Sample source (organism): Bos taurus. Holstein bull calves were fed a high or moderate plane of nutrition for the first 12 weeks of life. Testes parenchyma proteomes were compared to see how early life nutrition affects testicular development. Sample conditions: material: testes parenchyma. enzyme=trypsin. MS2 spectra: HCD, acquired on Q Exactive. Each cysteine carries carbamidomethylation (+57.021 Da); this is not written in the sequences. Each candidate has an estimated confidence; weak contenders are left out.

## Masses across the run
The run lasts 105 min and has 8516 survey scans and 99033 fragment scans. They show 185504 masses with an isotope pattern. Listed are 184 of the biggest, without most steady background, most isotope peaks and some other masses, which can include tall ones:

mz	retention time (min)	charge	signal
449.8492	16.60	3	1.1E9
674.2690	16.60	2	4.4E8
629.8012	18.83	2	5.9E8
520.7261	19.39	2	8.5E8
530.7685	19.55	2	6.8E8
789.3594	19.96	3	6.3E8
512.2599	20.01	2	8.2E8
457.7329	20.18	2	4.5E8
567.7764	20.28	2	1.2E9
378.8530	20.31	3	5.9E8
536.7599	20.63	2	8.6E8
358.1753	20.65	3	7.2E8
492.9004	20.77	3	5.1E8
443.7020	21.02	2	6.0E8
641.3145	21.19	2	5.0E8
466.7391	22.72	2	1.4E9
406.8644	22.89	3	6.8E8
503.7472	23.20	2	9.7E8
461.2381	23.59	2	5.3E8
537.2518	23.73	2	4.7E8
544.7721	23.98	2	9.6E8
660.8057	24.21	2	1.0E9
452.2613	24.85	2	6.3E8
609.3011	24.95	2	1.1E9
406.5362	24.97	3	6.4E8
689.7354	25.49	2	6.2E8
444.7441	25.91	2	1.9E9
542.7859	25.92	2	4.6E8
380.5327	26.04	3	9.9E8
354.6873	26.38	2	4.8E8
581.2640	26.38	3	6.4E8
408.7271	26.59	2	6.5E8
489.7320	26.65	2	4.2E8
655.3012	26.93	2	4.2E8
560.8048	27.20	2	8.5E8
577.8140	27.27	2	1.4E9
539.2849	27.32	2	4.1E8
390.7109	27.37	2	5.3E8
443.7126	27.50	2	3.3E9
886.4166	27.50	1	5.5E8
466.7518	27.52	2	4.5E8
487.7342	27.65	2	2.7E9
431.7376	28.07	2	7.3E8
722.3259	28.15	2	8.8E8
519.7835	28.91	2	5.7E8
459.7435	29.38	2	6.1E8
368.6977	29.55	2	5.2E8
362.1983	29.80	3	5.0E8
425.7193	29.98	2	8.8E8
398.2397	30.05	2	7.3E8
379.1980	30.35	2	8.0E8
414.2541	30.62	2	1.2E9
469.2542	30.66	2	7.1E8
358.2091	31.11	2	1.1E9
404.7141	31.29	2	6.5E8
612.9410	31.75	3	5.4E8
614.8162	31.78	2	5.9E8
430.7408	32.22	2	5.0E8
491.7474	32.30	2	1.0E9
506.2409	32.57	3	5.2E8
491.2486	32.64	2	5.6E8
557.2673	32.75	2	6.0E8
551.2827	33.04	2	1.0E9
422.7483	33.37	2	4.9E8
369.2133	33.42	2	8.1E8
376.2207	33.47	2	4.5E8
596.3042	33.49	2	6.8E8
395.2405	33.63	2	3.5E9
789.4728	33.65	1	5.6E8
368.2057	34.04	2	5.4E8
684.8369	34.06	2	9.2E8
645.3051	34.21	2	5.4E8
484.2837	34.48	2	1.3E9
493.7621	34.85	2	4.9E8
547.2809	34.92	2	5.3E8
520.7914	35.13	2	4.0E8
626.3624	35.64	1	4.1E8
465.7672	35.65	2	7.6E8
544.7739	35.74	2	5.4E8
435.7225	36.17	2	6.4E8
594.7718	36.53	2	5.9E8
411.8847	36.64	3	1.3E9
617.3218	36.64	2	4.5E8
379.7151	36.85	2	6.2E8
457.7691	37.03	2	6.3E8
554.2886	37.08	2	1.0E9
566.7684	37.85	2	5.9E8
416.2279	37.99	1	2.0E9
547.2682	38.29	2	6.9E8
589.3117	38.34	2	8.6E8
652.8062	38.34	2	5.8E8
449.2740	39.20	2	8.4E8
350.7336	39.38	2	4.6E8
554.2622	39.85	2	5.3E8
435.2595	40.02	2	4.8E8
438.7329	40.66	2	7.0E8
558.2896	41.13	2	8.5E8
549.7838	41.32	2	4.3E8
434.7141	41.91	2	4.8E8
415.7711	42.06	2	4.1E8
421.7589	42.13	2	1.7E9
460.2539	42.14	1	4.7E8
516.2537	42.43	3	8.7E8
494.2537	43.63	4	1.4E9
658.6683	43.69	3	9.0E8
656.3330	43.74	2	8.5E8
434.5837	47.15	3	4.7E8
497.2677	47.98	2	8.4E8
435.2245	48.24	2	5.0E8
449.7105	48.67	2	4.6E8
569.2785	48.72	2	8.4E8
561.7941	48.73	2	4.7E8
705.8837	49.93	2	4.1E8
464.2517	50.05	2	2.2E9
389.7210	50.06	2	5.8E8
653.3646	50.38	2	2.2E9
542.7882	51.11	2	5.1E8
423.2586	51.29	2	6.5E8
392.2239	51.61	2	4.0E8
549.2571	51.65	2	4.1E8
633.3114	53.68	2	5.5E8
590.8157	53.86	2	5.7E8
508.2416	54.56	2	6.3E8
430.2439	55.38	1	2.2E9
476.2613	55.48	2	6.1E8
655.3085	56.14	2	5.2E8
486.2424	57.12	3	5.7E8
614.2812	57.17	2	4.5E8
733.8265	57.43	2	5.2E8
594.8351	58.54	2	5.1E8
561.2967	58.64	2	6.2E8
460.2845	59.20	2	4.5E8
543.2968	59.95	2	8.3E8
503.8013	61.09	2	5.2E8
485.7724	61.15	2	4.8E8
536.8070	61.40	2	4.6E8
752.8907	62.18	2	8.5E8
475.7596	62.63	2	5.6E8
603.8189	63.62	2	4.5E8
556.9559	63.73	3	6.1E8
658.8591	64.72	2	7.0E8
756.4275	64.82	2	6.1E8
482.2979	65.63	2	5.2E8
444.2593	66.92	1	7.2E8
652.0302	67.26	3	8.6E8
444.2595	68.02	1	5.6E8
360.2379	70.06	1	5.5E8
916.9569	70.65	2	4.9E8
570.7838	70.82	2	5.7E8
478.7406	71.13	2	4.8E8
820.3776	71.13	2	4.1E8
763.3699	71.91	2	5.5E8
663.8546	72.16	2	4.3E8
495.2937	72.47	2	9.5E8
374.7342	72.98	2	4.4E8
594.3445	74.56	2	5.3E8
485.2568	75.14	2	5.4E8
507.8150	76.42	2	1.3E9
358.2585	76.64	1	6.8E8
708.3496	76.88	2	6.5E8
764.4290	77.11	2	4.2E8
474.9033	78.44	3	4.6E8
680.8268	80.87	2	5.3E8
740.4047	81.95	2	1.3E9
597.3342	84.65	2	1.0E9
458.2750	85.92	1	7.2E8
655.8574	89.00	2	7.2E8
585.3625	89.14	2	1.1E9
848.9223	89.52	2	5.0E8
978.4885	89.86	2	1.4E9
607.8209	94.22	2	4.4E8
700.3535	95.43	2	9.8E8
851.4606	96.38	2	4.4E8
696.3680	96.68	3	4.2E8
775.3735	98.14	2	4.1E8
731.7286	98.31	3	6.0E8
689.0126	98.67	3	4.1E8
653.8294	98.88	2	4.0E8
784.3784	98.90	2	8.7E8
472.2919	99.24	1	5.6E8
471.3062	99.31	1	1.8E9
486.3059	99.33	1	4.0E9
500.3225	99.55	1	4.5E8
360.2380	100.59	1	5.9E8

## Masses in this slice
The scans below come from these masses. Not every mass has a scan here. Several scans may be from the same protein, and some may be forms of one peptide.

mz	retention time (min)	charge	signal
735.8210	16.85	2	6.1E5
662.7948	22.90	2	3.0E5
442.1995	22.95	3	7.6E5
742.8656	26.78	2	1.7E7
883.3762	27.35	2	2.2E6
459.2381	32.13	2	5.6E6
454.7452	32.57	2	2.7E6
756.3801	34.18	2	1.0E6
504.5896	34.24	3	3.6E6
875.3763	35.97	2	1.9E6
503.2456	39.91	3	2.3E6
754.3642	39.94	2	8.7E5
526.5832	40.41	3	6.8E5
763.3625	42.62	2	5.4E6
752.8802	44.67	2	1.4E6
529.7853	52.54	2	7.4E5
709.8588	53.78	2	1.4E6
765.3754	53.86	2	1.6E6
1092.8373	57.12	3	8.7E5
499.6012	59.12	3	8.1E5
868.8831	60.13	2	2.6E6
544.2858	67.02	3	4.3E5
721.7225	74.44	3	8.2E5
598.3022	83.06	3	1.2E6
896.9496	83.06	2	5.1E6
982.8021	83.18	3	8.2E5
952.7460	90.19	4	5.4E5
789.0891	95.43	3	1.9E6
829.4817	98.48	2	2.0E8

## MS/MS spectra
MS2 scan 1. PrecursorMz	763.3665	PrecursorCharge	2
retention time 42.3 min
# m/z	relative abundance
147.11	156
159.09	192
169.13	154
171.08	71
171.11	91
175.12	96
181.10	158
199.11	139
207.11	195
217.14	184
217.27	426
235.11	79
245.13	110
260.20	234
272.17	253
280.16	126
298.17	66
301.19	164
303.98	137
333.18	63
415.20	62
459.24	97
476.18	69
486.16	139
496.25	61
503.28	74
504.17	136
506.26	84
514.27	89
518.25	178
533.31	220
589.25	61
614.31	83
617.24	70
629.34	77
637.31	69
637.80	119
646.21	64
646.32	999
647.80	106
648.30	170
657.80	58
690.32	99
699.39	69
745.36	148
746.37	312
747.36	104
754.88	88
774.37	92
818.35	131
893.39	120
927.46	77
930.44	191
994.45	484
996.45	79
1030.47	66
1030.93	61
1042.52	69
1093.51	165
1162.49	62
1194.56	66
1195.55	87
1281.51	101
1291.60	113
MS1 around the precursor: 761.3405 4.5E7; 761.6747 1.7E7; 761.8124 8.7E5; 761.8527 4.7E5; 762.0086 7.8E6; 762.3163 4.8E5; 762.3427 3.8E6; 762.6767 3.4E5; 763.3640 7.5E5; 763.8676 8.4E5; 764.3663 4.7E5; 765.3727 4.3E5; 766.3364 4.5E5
Annotation: 147.11 -> y1; 333.18 -> y3; 518.25 -> y5; 746.37 -> y7; 893.39 -> y8; 994.45 -> y9; 1093.51 -> y10; 1194.56 -> y11; 1291.60 -> y12; 646.32 -> y12++; 235.11 -> b2; 614.31 -> y12-CH4SO++; 637.31 -> y12-H2O++; 637.80 -> y12-NH3++; 415.20 -> b4-H2O; 514.27 -> b5-H2O; 207.11 -> a2; 280.16 -> internal PTV-H2O; 298.17 -> internal PTV; 1195.55 -> y11 M+1
Likeliest peptide: FSPTVTM[+15.9949]VEGQGEK
Posterior probability: 99%
From: Complement factor properdin (CFP, Q17QC8)

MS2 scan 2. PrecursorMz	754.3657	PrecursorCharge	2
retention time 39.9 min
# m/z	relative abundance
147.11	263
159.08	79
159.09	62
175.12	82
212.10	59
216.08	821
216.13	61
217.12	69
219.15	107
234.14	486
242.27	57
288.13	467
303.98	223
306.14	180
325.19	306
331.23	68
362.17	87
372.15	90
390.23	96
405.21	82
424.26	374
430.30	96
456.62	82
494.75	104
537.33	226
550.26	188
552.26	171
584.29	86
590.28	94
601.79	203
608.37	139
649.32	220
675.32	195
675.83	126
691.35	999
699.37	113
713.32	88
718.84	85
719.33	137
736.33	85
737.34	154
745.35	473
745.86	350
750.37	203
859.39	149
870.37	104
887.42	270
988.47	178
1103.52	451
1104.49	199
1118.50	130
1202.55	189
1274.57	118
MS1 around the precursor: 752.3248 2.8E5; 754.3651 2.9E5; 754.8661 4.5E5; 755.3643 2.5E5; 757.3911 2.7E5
Annotation: 147.11 -> y1; 234.14 -> y2; 390.23 -> y4; 550.26 -> y5; 649.32 -> y6; 750.37 -> y7; 887.42 -> y8; 988.47 -> y9; 494.75 -> y9++; 1103.52 -> y10; 552.26 -> y10++; 1202.55 -> y11; 601.79 -> y11++; 675.32 -> y12++; 718.84 -> y13++; 159.08 -> b2; 306.14 -> b3; 405.21 -> b4; 859.39 -> b8; 1118.50 -> b10; 1274.57 -> b12; 216.13 -> y2-H2O; 217.12 -> y2-NH3; 288.13 -> b3-H2O; 745.35 -> precursor-H2O++; 745.86 -> precursor-NH3++
Likeliest peptide: ASFVDTHTVCGVSK
Posterior probability: 99%
From: Thioredoxin reductase 2, mitochondrial (TXNRD2, Q9N2I8)

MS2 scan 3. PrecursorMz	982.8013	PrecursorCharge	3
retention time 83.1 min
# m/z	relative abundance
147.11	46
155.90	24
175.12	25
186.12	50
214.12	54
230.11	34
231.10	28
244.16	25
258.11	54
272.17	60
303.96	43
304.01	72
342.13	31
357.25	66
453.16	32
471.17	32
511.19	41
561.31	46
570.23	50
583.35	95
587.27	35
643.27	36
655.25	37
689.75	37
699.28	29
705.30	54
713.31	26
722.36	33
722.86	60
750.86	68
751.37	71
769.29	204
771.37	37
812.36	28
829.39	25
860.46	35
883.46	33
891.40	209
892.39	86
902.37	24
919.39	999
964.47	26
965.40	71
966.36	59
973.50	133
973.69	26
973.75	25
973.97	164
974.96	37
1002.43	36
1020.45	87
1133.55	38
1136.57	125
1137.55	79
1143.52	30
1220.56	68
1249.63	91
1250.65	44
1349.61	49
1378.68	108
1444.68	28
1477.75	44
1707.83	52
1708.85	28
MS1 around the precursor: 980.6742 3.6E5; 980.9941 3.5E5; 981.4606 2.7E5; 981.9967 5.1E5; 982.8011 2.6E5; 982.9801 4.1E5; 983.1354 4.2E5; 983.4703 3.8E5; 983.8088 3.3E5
Annotation: 147.11 -> y1; 891.40 -> y8; 1020.45 -> y9; 1133.55 -> y10; 1220.56 -> y11; 1349.61 -> y12; 214.12 -> b2; 883.46 -> b8; 1143.52 -> b10; 1002.43 -> y9-H2O; 1708.85 -> b15-H2O; 186.12 -> a2
Likeliest peptide: NVIAEQEVMEINQVESIEPSENETSK
Posterior probability: 90%
From: Pinin (PNN, Q3SYT5)
Probably co-isolated: QETEVELYNEFPEPIK/2 at m/z 982.98, with 258.11 -> b2; 357.25 -> y3; 583.35 -> y5; 587.27 -> b5; 829.39 -> b7; 973.50 -> y8; 1136.57 -> y9; 1378.68 -> y11; 1477.75 -> y12

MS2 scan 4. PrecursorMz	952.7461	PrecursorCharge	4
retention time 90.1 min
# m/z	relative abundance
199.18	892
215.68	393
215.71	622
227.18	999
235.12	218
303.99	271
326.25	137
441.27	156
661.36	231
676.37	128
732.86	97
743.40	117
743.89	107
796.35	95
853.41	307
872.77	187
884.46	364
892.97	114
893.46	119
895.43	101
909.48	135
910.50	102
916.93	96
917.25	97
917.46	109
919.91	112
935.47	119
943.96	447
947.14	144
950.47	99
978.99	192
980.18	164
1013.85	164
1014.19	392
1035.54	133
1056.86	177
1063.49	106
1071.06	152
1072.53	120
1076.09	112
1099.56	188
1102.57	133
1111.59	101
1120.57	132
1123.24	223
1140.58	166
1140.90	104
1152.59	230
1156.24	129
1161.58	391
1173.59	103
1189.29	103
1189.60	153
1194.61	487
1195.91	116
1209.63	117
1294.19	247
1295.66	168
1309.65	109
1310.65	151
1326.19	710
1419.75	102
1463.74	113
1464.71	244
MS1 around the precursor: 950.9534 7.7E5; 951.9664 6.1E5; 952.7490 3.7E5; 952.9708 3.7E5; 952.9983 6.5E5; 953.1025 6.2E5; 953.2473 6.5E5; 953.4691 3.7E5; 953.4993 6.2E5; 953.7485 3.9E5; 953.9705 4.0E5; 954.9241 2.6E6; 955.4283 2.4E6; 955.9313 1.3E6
Annotation: 743.40 -> y14++; 892.97 -> y17++; 950.47 -> y18++; 978.99 -> y19++; 1035.54 -> y20++; 1071.06 -> y21++; 1152.59 -> y22++; 1326.19 -> y25++; 884.46 -> y25+++; 917.46 -> y26+++; 980.18 -> y28+++; 1013.85 -> y29+++; 1056.86 -> y30+++; 1099.56 -> y31+++; 1123.24 -> y32+++; 1161.58 -> y33+++; 1194.61 -> y34+++; 227.18 -> b2; 326.25 -> b3; 441.27 -> b4; 1294.19 -> y25-CH4SO++; 1140.58 -> b11-NH3; 743.89 -> b14-H2O++; 199.18 -> a2; 235.12 -> internal PH
Likeliest peptide: ILVDAQETTSVPHIYAIGDVAEGRPELTPTAIM[+15.9949]AGR
Posterior probability: 90%
From: Thioredoxin reductase 2, mitochondrial (TXNRD2, Q9N2I8)

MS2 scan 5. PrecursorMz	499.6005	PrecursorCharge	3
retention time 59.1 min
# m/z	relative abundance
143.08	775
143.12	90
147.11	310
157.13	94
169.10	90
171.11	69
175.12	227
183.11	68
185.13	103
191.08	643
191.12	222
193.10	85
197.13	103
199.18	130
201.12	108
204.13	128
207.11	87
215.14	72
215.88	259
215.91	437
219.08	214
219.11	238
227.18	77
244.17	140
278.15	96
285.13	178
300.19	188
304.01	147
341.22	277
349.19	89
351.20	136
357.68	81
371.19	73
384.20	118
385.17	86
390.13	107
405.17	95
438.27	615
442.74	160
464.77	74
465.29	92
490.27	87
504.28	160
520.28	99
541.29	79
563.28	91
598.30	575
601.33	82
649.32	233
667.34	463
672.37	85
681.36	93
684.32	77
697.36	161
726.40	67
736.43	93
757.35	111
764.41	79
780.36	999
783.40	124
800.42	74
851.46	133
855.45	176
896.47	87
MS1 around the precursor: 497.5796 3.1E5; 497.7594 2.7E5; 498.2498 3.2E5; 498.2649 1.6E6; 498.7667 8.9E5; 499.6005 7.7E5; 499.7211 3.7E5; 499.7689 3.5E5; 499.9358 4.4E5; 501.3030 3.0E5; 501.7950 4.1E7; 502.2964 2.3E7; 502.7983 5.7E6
Annotation: 147.11 -> y1; 244.17 -> y2; 341.22 -> y3; 171.11 -> y3++; 438.27 -> y4; 601.33 -> y5; 672.37 -> y6; 285.13 -> b2; 384.20 -> b3; 598.30 -> b5; 697.36 -> b6; 349.19 -> b6++; 783.40 -> y7-NH3
Likeliest peptide: HFVVDVQAYPPPK
Posterior probability: 99%
From: Platelet-derived growth factor receptor alpha (PDGFRA, A0A3Q1ME99)

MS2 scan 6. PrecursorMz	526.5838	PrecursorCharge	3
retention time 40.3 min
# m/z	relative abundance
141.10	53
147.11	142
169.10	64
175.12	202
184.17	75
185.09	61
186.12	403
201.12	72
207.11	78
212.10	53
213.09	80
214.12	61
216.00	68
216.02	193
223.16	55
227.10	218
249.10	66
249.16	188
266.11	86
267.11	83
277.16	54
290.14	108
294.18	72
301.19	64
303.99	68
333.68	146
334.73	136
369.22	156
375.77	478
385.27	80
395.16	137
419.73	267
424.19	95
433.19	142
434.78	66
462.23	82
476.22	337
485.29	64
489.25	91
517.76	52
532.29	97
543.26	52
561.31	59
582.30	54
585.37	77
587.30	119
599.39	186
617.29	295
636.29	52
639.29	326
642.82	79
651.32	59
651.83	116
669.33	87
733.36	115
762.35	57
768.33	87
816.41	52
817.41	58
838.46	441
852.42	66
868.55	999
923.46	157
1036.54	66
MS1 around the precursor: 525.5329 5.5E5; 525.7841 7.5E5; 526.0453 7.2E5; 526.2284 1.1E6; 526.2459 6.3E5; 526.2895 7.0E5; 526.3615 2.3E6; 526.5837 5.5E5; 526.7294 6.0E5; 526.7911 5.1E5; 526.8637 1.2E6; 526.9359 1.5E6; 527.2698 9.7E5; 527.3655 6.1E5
Annotation: 175.12 -> y1; 369.22 -> y3; 532.29 -> y4; 762.35 -> y6; 582.30 -> b6; 669.33 -> b7; 651.32 -> b7-H2O
Likeliest peptide: ARPAADSFDDYPPR
Posterior probability: 90%
From: Eukaryotic translation initiation factor 4B (EIF4B, F1MYS7)

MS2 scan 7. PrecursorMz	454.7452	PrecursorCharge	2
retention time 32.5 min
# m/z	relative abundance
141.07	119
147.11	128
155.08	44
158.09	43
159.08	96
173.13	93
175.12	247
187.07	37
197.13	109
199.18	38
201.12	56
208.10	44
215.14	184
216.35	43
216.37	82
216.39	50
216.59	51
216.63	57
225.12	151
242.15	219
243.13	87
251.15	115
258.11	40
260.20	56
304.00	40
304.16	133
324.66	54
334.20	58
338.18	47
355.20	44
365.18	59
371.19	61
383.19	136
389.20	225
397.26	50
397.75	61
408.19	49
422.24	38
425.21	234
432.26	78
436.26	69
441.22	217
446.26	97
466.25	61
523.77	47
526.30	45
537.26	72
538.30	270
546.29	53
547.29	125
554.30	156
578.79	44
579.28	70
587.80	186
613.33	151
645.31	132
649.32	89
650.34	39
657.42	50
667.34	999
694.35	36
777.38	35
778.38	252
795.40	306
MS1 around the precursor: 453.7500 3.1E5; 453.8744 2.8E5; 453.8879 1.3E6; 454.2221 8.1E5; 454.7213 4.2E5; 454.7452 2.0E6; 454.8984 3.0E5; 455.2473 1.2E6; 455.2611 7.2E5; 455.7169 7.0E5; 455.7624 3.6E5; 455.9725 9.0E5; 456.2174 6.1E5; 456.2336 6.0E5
Annotation: 175.12 -> y1; 338.18 -> y2; 425.21 -> y3; 538.30 -> y4; 667.34 -> y5; 795.40 -> y6; 242.15 -> b2; 371.19 -> b3; 158.09 -> y1-NH3; 408.19 -> y3-NH3; 649.32 -> y5-H2O; 778.38 -> y6-NH3; 389.20 -> y6-H2O++; 225.12 -> b2-NH3; 173.13 -> internal IS-CO; 201.12 -> internal IS; 215.14 -> internal EI-CO; 243.13 -> internal EI; 258.11 -> internal QE
Likeliest peptide: IQEISYR
Posterior probability: 99%
From: Platelet-derived growth factor receptor alpha (PDGFRA, A0A3Q1ME99)

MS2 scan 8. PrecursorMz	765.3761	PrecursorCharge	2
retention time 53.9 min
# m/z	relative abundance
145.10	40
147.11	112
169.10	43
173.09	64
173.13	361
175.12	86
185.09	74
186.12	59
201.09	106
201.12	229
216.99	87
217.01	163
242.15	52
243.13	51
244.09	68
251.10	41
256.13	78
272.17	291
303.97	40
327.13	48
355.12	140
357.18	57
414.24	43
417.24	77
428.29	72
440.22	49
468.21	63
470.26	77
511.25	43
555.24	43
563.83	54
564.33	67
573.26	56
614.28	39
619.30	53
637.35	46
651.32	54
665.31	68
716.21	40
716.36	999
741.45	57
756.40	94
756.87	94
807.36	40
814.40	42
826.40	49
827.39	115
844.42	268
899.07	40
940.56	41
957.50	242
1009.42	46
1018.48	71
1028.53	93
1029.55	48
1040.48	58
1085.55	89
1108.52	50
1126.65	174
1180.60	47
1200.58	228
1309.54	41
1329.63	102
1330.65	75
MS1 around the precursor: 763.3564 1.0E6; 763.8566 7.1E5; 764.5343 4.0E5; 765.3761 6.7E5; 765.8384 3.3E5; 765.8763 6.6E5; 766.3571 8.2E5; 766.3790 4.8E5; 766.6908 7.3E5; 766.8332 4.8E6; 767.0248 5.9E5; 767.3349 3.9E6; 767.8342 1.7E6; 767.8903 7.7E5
Annotation: 175.12 -> y1; 417.24 -> y3; 619.30 -> y5; 716.36 -> y6; 844.42 -> y7; 957.50 -> y8; 1028.53 -> y9; 1085.55 -> y10; 1200.58 -> y11; 1329.63 -> y12; 665.31 -> y12++; 201.12 -> b2; 573.26 -> b6; 814.40 -> b8; 826.40 -> y7-H2O; 827.39 -> y7-NH3; 555.24 -> b6-H2O; 173.13 -> a2; 756.87 -> precursor-NH3++; 185.09 -> internal PS; 242.15 -> internal LQ; 243.13 -> internal LE; 244.09 -> internal N[+0.9840]GA; 357.18 -> internal N[+0.9840]GAL
Likeliest peptide: SLEN[+0.9840]GALQPSDLER
Posterior probability: 99%
From: Serine/threonine-protein kinase 24 (STK24, A0AAA9SDZ0)

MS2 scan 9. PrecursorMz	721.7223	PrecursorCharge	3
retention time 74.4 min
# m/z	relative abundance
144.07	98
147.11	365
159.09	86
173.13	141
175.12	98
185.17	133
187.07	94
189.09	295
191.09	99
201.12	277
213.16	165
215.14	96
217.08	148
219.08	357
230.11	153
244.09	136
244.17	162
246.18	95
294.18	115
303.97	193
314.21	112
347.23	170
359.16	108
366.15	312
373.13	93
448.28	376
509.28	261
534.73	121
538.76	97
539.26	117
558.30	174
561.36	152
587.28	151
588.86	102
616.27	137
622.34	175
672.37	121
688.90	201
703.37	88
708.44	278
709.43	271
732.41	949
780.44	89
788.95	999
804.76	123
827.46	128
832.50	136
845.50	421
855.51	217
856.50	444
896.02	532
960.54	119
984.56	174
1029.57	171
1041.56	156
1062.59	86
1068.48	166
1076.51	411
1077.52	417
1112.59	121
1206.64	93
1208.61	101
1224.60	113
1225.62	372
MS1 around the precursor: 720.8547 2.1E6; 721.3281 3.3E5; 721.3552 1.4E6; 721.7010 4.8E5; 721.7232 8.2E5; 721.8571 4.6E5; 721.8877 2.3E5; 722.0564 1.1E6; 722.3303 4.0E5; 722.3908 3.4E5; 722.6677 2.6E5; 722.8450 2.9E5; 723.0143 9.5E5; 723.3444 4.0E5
Annotation: 175.12 -> y1; 588.86 -> y11++; 688.90 -> y13++; 732.41 -> y14++; 788.95 -> y15++; 845.50 -> y16++; 896.02 -> y17++; 960.54 -> y18++; 244.09 -> b3; 373.13 -> b4; 780.44 -> y15-NH3++; 230.11 -> internal ATG; 314.21 -> internal LLS
Likeliest peptide: GGEETLLSAEHIVIATGGRPR
Posterior probability: 90%
From: Thioredoxin reductase 2, mitochondrial (TXNRD2, Q9N2I8)

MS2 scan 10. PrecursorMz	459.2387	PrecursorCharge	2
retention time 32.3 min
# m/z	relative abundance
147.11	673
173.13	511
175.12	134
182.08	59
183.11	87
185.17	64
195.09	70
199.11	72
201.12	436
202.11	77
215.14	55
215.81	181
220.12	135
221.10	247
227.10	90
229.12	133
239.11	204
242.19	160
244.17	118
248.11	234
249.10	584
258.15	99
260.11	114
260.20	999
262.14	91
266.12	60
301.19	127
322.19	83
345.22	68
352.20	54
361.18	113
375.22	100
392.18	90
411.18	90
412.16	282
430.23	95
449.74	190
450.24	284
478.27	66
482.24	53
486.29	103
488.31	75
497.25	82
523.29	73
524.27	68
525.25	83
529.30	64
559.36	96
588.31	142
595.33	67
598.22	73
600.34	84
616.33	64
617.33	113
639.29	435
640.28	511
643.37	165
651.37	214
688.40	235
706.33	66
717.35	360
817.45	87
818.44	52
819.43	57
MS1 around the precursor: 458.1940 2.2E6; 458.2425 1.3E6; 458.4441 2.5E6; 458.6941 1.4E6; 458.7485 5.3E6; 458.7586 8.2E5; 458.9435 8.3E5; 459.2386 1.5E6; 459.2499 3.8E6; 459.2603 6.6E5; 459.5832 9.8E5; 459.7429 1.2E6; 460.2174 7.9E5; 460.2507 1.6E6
Annotation: 147.11 -> y1; 260.20 -> y2; 375.22 -> y3; 488.31 -> y4; 651.37 -> y5; 242.19 -> y2-H2O; 249.10 -> b2-H2O; 412.16 -> b3-H2O; 525.25 -> b4-H2O; 640.28 -> b5-H2O; 239.11 -> a2; 450.24 -> precursor-H2O++; 392.18 -> internal YID
Likeliest peptide: EHYIDLK
Posterior probability: 90%
Next best: SLENLGER, probability 5%
The evidence is split between these peptides.

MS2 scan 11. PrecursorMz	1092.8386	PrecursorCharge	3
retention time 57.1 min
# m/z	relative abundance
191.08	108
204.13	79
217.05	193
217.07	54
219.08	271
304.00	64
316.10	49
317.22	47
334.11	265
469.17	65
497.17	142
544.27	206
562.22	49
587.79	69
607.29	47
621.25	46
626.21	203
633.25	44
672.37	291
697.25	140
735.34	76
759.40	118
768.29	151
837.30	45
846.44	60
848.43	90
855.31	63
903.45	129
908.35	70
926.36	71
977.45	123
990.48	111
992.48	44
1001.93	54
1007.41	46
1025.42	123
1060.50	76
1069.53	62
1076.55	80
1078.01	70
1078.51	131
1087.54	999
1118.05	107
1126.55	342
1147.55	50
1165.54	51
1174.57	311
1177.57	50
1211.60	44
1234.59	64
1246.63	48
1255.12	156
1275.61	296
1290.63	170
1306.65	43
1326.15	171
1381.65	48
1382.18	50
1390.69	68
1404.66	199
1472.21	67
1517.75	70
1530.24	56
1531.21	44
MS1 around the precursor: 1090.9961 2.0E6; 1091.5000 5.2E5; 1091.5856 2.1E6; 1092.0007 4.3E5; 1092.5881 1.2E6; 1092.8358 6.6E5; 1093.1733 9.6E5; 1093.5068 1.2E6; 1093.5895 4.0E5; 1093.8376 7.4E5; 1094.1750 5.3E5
Annotation: 204.13 -> y2; 317.22 -> y3; 672.37 -> y7; 759.40 -> y8; 846.44 -> y9; 903.45 -> y10; 990.48 -> y11; 1087.54 -> y12; 544.27 -> y12++; 1174.57 -> y13; 587.79 -> y13++; 1275.61 -> y14; 1404.66 -> y15; 1517.75 -> y16; 1078.01 -> y22++; 1126.55 -> y23++; 1211.60 -> y25++; 1255.12 -> y26++; 1290.63 -> y27++; 1326.15 -> y28++; 1390.69 -> y29++; 1472.21 -> y30++; 219.08 -> b2; 334.11 -> b3; 497.17 -> b4; 626.21 -> b5; 697.25 -> b6; 768.29 -> b7; 855.31 -> b8; 926.36 -> b9; 1025.42 -> b10; 1069.53 -> y12-H2O; 1118.05 -> y23-NH3++; 1381.65 -> y29-H2O++; 1382.18 -> y29-NH3++; 316.10 -> b3-H2O; 562.22 -> b5-CH4SO; 633.25 -> b6-CH4SO; 837.30 -> b8-H2O; 908.35 -> b9-H2O; 1007.41 -> b10-H2O; 191.08 -> a2; 469.17 -> a4; 607.29 -> internal PHATAE; 1078.51 -> y22++ M+1
Likeliest peptide: M[+15.9949]ADYEAASAVPHATAEQLETSPSGSSPSGNLGK
Posterior probability: 99%
From: Mitochondrial import inner membrane translocase subunit (TIMM10B, A0AAA9SX31)

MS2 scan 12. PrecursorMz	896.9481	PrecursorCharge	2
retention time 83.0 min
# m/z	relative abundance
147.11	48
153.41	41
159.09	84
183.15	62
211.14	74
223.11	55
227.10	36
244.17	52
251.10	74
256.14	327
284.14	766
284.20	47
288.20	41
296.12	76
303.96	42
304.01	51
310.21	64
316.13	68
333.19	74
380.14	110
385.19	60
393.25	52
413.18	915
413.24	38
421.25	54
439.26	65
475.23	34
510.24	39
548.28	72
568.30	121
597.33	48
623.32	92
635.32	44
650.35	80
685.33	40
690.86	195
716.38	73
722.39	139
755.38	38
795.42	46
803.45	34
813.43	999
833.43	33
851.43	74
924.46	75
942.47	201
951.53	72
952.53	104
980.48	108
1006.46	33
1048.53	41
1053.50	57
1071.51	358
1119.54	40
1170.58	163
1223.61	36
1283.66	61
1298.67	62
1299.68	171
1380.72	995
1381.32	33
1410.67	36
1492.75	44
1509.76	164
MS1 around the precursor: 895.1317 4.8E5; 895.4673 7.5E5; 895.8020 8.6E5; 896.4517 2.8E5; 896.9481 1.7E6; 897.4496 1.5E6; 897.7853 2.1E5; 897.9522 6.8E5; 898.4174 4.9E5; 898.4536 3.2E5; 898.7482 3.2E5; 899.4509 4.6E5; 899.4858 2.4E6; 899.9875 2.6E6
Annotation: 147.11 -> y1; 333.19 -> y2; 548.28 -> y4; 716.38 -> y6; 813.43 -> y7; 942.47 -> y8; 1071.51 -> y9; 1170.58 -> y10; 1283.66 -> y11; 1380.72 -> y12; 690.86 -> y12++; 1509.76 -> y13; 755.38 -> y13++; 284.14 -> b2; 413.18 -> b3; 510.24 -> b4; 623.32 -> b5; 722.39 -> b6; 851.43 -> b7; 980.48 -> b8; 795.42 -> y7-H2O; 924.46 -> y8-H2O; 1053.50 -> y9-H2O; 1492.75 -> y13-NH3; 256.14 -> a2; 385.19 -> a3; 183.15 -> internal PL-CO; 211.14 -> internal PL; 227.10 -> internal EP; 310.21 -> internal PLV; 316.13 -> internal WE; 439.26 -> internal EPLV; 568.30 -> internal PLVEE; 159.09 -> W immonium
Likeliest peptide: PWEPLVEEPPASQWK
Posterior probability: 99%
From: NADH dehydrogenase [ubiquinone] 1 alpha subcomplex subunit 5 (NDUFA5, P23935)

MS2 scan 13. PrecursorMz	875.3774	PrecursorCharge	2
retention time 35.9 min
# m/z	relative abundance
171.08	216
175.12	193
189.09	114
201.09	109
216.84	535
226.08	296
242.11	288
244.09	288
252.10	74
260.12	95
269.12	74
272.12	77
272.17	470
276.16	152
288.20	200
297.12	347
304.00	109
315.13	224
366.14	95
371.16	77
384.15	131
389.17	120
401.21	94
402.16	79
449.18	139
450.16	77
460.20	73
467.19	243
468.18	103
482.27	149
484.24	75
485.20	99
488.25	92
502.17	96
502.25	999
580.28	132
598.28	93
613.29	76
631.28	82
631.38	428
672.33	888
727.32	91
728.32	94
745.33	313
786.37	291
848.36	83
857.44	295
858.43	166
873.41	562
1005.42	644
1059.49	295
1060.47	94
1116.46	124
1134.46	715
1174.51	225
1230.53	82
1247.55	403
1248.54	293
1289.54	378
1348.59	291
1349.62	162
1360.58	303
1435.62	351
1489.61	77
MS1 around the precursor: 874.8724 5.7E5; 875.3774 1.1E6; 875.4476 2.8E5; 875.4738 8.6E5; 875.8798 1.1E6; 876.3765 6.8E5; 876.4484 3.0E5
Annotation: 276.16 -> y2; 502.25 -> y4; 631.28 -> y5; 1134.46 -> y9; 1247.55 -> y10; 1348.59 -> y11; 1435.62 -> y12; 244.09 -> b2; 315.13 -> b3; 402.16 -> b4; 745.33 -> b7; 1005.42 -> b9; 484.24 -> y4-H2O; 613.29 -> y5-H2O; 1116.46 -> y9-H2O; 1230.53 -> y10-NH3; 226.08 -> b2-H2O; 297.12 -> b3-H2O; 384.15 -> b4-H2O; 485.20 -> b5-H2O; 598.28 -> b6-H2O; 727.32 -> b7-H2O; 728.32 -> b7-NH3; 171.08 -> internal ST-H2O; 189.09 -> internal ST; 242.11 -> internal AST-H2O; 260.12 -> internal AST
Likeliest peptide: ENASTLEMENEPEEK
Posterior probability: 99%
From: Pinin (PNN, Q3SYT5)

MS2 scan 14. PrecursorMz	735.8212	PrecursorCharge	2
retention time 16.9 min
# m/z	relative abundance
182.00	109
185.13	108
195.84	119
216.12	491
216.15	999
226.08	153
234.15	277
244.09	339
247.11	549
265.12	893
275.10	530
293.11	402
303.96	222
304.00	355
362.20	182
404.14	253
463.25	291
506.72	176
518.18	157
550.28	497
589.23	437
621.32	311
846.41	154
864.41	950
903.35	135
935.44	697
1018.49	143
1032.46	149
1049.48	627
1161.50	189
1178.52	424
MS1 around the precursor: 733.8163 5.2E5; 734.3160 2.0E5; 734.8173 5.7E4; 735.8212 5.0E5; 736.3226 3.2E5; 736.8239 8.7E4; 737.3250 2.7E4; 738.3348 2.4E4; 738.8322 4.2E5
Annotation: 234.15 -> y2; 362.20 -> y3; 463.25 -> y4; 550.28 -> y5; 621.32 -> y6; 864.41 -> y8; 935.44 -> y9; 1049.48 -> y10; 1178.52 -> y11; 293.11 -> b2; 846.41 -> y8-H2O; 1032.46 -> y10-NH3; 1161.50 -> y11-NH3; 275.10 -> b2-H2O; 404.14 -> b3-H2O; 518.18 -> b4-H2O; 589.23 -> b5-H2O; 903.35 -> b8-H2O; 265.12 -> a2; 226.08 -> internal EN-H2O; 244.09 -> internal EN
Likeliest peptide: EYENAENASTQSK
Posterior probability: 99%
From: G kinase-anchoring protein 1 (GKAP1, Q32LE2)

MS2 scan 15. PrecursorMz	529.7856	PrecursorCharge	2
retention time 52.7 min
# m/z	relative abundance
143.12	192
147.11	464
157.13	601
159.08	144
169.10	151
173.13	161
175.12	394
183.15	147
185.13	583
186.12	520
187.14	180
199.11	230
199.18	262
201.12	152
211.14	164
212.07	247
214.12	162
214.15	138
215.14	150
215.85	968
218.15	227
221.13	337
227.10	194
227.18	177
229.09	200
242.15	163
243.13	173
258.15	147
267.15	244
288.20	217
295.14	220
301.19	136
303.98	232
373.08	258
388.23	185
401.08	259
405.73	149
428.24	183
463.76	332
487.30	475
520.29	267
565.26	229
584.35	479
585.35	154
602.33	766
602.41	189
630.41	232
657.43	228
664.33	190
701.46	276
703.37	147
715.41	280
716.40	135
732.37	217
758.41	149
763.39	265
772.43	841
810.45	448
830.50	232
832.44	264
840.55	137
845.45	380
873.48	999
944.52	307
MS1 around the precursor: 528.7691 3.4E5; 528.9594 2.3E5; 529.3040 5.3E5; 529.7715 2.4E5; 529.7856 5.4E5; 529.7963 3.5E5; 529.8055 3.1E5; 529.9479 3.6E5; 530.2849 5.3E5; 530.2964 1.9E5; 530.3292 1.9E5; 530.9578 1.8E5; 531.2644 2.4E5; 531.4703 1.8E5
Annotation: 147.11 -> y1; 218.15 -> y2; 732.37 -> y6; 845.45 -> y7; 944.52 -> y8; 214.12 -> b2; 201.12 -> y2-NH3; 463.76 -> y8-H2O++; 186.12 -> a2
Likeliest peptide: NVIAQWEAK
Posterior probability: 85%
Next best: TFPEPAQLR, probability 10%
The evidence is split between these peptides.
From: G kinase-anchoring protein 1 (GKAP1, Q32LE2)

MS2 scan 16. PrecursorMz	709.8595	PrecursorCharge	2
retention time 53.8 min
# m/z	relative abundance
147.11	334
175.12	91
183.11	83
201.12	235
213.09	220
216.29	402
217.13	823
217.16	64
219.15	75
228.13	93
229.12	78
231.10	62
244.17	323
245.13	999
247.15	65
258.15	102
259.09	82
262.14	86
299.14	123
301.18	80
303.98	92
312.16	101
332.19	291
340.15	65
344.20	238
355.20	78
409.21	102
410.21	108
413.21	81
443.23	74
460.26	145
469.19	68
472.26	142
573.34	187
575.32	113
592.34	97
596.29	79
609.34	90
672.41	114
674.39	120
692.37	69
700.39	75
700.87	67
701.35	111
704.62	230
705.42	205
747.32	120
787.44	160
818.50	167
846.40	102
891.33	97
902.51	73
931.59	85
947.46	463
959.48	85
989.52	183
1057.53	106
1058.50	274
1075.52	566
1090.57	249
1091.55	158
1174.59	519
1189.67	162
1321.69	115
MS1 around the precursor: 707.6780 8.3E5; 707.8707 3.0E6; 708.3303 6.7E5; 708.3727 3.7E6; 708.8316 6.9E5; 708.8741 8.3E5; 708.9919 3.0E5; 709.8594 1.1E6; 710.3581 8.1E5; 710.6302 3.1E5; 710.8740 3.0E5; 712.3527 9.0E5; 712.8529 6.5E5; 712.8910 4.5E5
Annotation: 147.11 -> y1; 332.19 -> y3; 460.26 -> y4; 573.34 -> y5; 672.41 -> y6; 787.44 -> y7; 947.46 -> y8; 1075.52 -> y9; 1174.59 -> y10; 1321.69 -> y11; 245.13 -> b2; 344.20 -> b3; 472.26 -> b4; 747.32 -> b6; 846.40 -> b7; 959.48 -> b8; 258.15 -> y2-NH3; 443.23 -> y4-NH3; 1057.53 -> y9-H2O; 1058.50 -> y9-NH3; 217.13 -> a2; 701.35 -> precursor-NH3++; 219.15 -> internal FV-CO; 247.15 -> internal FV
Likeliest peptide: PFVQCDVLQGQK
Posterior probability: 99%
From: Complement factor properdin (CFP, Q17QC8)

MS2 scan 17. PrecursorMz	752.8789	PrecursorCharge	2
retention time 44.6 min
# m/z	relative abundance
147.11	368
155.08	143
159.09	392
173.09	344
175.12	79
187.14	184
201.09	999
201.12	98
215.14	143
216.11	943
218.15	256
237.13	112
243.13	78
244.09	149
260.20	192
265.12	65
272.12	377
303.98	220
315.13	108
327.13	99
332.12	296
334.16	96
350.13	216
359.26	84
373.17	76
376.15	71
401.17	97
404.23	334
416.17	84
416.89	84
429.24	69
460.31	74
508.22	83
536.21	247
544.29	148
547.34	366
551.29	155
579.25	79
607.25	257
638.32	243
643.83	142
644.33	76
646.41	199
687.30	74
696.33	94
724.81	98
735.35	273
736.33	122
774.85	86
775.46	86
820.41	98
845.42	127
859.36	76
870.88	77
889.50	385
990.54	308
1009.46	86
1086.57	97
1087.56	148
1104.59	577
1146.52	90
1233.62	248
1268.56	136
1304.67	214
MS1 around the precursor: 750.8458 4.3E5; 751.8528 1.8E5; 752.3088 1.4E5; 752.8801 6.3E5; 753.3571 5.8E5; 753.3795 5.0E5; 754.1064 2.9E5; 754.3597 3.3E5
Annotation: 147.11 -> y1; 260.20 -> y2; 359.26 -> y3; 460.31 -> y4; 547.34 -> y5; 646.41 -> y6; 775.46 -> y7; 889.50 -> y8; 990.54 -> y9; 1104.59 -> y10; 1233.62 -> y11; 1304.67 -> y12; 201.09 -> b2; 272.12 -> b3; 401.17 -> b4; 859.36 -> b8; 1086.57 -> y10-H2O; 1087.56 -> y10-NH3; 544.29 -> y10-NH3++; 643.83 -> y12-H2O++; 644.33 -> y12-NH3++; 173.09 -> a2; 373.17 -> a4; 201.12 -> internal TV; 244.09 -> internal EN; 315.13 -> internal AEN
Likeliest peptide: AEAENTNEVSTVLK
Posterior probability: 99%
From: Serine/threonine-protein kinase N1 (PKN1, A1A4I4)

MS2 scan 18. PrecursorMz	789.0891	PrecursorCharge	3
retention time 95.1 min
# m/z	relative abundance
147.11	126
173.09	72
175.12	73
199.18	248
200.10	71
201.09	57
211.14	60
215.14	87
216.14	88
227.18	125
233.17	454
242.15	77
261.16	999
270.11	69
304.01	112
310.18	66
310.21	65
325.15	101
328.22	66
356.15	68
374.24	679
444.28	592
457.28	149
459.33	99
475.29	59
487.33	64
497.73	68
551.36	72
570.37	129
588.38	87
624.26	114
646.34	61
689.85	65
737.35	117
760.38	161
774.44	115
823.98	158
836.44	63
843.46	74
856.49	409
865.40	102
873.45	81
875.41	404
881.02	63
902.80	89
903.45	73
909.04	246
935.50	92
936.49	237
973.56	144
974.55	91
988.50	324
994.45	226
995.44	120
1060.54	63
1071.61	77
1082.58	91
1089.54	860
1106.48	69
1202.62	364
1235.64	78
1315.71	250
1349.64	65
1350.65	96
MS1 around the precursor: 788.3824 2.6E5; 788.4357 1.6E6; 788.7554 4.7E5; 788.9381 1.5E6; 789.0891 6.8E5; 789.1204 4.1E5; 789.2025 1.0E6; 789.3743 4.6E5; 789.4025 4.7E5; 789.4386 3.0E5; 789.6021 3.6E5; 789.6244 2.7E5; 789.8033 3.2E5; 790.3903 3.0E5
Annotation: none
Likeliest peptide: none found
Part of the spectrum fits: IFLITLDNSDPSLK/2 at m/z 788.44, with 147.11 -> y1; 261.16 -> b2; 374.24 -> b3; 444.28 -> y4; 487.33 -> b4; 588.38 -> b5; 646.34 -> y6; 760.38 -> y7; 875.41 -> y8; 988.50 -> y9; 1089.54 -> y10; 1202.62 -> y11; 1315.71 -> y12

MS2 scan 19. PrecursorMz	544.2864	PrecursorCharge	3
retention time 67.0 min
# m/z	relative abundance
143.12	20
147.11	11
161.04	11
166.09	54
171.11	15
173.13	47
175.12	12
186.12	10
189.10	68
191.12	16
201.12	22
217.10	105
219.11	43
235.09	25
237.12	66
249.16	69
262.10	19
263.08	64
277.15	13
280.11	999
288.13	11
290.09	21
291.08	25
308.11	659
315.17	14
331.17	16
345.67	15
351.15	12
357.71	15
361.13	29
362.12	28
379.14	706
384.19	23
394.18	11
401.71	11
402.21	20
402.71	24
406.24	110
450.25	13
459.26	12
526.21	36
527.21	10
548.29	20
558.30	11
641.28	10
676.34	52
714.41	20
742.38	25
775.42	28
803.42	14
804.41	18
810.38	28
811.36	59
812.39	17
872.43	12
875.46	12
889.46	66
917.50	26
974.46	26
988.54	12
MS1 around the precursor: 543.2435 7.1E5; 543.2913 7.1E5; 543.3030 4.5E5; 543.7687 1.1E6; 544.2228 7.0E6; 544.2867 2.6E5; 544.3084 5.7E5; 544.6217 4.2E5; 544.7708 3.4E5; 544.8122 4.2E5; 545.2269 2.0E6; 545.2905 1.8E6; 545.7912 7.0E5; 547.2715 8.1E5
Annotation: 175.12 -> y1; 558.30 -> y5; 742.38 -> y7; 171.11 -> b2; 889.46 -> b8; 143.12 -> a2
Likeliest peptide: VAVLDYVEPSPQGTR
Posterior probability: 90%
From: Thioredoxin reductase 2, mitochondrial (TXNRD2, Q9N2I8)

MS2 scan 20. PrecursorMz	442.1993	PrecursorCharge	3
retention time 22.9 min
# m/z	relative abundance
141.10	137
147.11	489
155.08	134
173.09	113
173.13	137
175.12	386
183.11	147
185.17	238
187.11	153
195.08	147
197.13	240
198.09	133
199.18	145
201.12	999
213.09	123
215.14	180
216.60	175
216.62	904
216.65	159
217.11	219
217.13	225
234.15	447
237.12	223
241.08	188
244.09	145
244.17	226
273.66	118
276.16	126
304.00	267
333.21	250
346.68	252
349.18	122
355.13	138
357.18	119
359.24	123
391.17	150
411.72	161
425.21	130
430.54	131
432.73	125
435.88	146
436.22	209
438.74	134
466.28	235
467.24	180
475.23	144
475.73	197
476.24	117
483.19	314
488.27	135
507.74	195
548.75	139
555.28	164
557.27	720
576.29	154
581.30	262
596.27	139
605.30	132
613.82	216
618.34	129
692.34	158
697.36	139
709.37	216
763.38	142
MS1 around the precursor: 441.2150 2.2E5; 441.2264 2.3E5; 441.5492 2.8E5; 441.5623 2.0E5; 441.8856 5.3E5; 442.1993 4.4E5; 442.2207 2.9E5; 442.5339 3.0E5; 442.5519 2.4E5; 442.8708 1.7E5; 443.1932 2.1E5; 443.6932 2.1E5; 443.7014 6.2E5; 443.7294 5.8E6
Annotation: 147.11 -> y1; 234.15 -> y2; 333.21 -> y3; 697.36 -> y6; 349.18 -> y6++; 475.23 -> y8++; 548.75 -> y9++; 217.11 -> y2-NH3; 596.27 -> y10-H2O++; 201.12 -> a2
Likeliest peptide: DIM[+15.9949]HDSNYVSK
Posterior probability: 98%
From: Platelet-derived growth factor receptor alpha (PDGFRA, A0A3Q1ME99)

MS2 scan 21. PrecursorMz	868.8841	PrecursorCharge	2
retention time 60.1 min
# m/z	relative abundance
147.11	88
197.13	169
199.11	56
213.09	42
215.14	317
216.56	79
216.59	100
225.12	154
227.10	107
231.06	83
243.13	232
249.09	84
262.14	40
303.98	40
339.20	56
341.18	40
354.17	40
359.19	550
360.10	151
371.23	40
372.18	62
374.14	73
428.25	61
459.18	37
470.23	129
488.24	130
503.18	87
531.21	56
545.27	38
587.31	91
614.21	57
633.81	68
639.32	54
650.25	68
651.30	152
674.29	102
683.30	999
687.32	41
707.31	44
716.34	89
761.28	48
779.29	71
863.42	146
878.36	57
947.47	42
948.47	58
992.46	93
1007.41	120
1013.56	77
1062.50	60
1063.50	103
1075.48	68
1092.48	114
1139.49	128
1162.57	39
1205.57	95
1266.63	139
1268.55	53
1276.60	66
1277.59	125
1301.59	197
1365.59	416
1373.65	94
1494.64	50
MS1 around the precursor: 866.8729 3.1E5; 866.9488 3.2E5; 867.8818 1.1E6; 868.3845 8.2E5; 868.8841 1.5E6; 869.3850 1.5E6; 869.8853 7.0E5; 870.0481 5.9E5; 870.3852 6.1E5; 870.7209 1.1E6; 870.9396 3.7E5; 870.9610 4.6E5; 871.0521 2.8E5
Annotation: 147.11 -> y1; 262.14 -> y2; 359.19 -> y3; 488.24 -> y4; 587.31 -> y5; 716.34 -> y6; 863.42 -> y7; 992.46 -> y8; 1139.49 -> y9; 1268.55 -> y10; 1365.59 -> y11; 683.30 -> y11++; 1494.64 -> y12; 243.13 -> b2; 372.18 -> b3; 341.18 -> y3-H2O; 470.23 -> y4-H2O; 1301.59 -> y11-CH4SO; 651.30 -> y11-CH4SO++; 674.29 -> y11-H2O++; 225.12 -> b2-H2O; 354.17 -> b3-H2O; 215.14 -> a2; 199.11 -> internal EP-CO; 213.09 -> internal PD; 227.10 -> internal EP; 374.14 -> internal PEM[+15.9949]; 503.18 -> internal EPEM[+15.9949]; 650.25 -> internal PEM[+15.9949]EF
Likeliest peptide: ELEPEM[+15.9949]EFEVEPDK
Posterior probability: 99%
From: Pinin (PNN, Q3SYT5)

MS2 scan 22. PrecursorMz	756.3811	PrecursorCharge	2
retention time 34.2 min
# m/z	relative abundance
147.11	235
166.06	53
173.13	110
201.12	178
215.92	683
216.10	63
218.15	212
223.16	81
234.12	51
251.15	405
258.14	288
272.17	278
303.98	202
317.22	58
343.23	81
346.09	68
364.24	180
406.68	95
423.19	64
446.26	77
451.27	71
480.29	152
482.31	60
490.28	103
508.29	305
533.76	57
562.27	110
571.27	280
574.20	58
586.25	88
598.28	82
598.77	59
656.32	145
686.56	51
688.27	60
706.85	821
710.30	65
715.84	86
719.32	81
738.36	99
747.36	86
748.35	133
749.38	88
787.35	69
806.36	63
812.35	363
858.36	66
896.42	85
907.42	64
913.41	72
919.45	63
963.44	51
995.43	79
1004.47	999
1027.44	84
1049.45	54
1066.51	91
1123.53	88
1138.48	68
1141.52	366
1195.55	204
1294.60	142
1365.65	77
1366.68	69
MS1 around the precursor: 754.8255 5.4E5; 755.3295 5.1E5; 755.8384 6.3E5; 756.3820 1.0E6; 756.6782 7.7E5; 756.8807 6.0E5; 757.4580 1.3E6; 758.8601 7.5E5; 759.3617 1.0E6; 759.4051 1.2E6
Annotation: 147.11 -> y1; 218.15 -> y2; 317.22 -> y3; 446.26 -> y4; 806.36 -> y7; 907.42 -> y8; 1004.47 -> y9; 1141.52 -> y10; 571.27 -> y10++; 656.32 -> y12++; 201.12 -> b2; 258.14 -> b3; 508.29 -> b5; 1066.51 -> b10; 533.76 -> b10++; 1195.55 -> b11; 598.28 -> b11++; 1294.60 -> b12; 1365.65 -> b13; 1123.53 -> y10-H2O; 562.27 -> y10-H2O++; 490.28 -> b5-H2O; 919.45 -> b9-H2O; 173.13 -> a2; 480.29 -> a5; 747.36 -> precursor-H2O++; 223.16 -> internal IH-CO; 251.15 -> internal IH
Likeliest peptide: TVGIHPTCAEEVAK
Posterior probability: 99%
From: Thioredoxin reductase 2, mitochondrial (TXNRD2, Q9N2I8)

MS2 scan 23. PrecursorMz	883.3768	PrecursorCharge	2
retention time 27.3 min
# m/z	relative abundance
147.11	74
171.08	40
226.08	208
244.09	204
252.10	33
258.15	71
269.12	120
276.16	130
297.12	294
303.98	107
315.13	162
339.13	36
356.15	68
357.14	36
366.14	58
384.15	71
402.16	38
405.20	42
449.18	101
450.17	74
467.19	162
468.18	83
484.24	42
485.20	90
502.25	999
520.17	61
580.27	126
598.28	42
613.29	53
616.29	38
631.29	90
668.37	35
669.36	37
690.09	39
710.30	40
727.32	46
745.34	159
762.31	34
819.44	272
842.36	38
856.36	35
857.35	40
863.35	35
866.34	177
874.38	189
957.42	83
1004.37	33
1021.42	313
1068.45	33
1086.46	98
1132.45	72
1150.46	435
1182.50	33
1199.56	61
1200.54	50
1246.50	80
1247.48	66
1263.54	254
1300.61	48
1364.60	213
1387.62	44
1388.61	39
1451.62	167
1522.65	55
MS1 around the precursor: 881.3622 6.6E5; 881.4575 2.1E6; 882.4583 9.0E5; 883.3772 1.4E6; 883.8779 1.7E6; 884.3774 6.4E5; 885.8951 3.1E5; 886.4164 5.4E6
Against scan 13, the neutral mass is about 16.00 Da heavier. Shared peaks include scan 13's b2, b3, b4, b7, y2, y4 and y5. Shifted by that mass: scan 13's b9 to 1021.42, y9 to 1150.46, y10 to 1263.54, y11 to 1364.60, y12 to 1451.62.
Annotation: 147.11 -> y1; 276.16 -> y2; 405.20 -> y3; 502.25 -> y4; 631.29 -> y5; 874.38 -> y7; 1150.46 -> y9; 1263.54 -> y10; 1364.60 -> y11; 1451.62 -> y12; 1522.65 -> y13; 244.09 -> b2; 315.13 -> b3; 402.16 -> b4; 616.29 -> b6; 745.34 -> b7; 1021.42 -> b9; 258.15 -> y2-H2O; 484.24 -> y4-H2O; 613.29 -> y5-H2O; 857.35 -> y7-NH3; 957.42 -> y8-CH4SO; 1086.46 -> y9-CH4SO; 1132.45 -> y9-H2O; 1387.62 -> y12-CH4SO; 226.08 -> b2-H2O; 297.12 -> b3-H2O; 384.15 -> b4-H2O; 485.20 -> b5-H2O; 598.28 -> b6-H2O; 727.32 -> b7-H2O; 1246.50 -> b11-H2O; 1247.48 -> b11-NH3; 520.17 -> internal EM[+15.9949]EN
Likeliest peptide: ENASTLEM[+15.9949]ENEPEEK
Posterior probability: 99%
From: Pinin (PNN, Q3SYT5)

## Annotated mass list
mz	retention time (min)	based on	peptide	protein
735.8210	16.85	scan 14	EYENAENASTQSK	GKAP1
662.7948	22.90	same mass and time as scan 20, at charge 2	DIM[+15.9949]HDSNYVSK	PDGFRA
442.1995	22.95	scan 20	DIM[+15.9949]HDSNYVSK	PDGFRA
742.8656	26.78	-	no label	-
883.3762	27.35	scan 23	ENASTLEM[+15.9949]ENEPEEK	PNN
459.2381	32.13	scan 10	EHYIDLK	-
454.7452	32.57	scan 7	IQEISYR	PDGFRA
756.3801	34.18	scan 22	TVGIHPTCAEEVAK	TXNRD2
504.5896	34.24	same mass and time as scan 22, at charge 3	TVGIHPTCAEEVAK	TXNRD2
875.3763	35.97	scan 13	ENASTLEMENEPEEK	PNN
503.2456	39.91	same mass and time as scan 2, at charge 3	ASFVDTHTVCGVSK	TXNRD2
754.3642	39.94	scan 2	ASFVDTHTVCGVSK	TXNRD2
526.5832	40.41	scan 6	ARPAADSFDDYPPR	EIF4B
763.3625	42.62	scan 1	FSPTVTM[+15.9949]VEGQGEK	CFP
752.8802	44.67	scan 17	AEAENTNEVSTVLK	PKN1
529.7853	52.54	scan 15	NVIAQWEAK	GKAP1
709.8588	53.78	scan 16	PFVQCDVLQGQK	CFP
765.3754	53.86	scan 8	SLEN[+0.9840]GALQPSDLER	STK24
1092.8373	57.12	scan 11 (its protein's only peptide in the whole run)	M[+15.9949]ADYEAASAVPHATAEQLETSPSGSSPSGNLGK	TIMM10B (rests on one peptide)
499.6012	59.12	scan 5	HFVVDVQAYPPPK	PDGFRA
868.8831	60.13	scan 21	ELEPEM[+15.9949]EFEVEPDK	PNN
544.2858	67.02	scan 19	VAVLDYVEPSPQGTR	TXNRD2
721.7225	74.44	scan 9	GGEETLLSAEHIVIATGGRPR	TXNRD2
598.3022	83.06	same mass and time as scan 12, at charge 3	PWEPLVEEPPASQWK	NDUFA5
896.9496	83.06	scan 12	PWEPLVEEPPASQWK	NDUFA5
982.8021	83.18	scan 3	NVIAEQEVMEINQVESIEPSENETSK	PNN
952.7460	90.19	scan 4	ILVDAQETTSVPHIYAIGDVAEGRPELTPTAIM[+15.9949]AGR	TXNRD2
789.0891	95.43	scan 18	no label	-
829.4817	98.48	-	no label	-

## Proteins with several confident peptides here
- Scans 1 and 16: 2 peptides of Complement factor properdin (CFP, Q17QC8). These scans cover residues 414-427 and 435-446 of its 464 residues.
- Scans 2, 4, 9, 19 and 22: 5 peptides of Thioredoxin reductase 2, mitochondrial (TXNRD2, Q9N2I8). These scans cover residues 53-67, 146-180, 328-363 and 480-493 of its 511 residues.
- Scans 3, 13, 21 and 23: 3 peptides of Pinin (PNN, Q3SYT5). These scans cover residues 399-438 and 448-462 of its 721 residues.
- Scans 5, 7 and 20: 3 peptides of Platelet-derived growth factor receptor alpha (PDGFRA, A0A3Q1ME99). These scans cover residues 334-346, 370-376 and 842-852 of its 1098 residues.
- Scans 14 and 15: 2 peptides of G kinase-anchoring protein 1 (GKAP1, Q32LE2). These scans cover residues 145-157 and 271-279 of its 363 residues.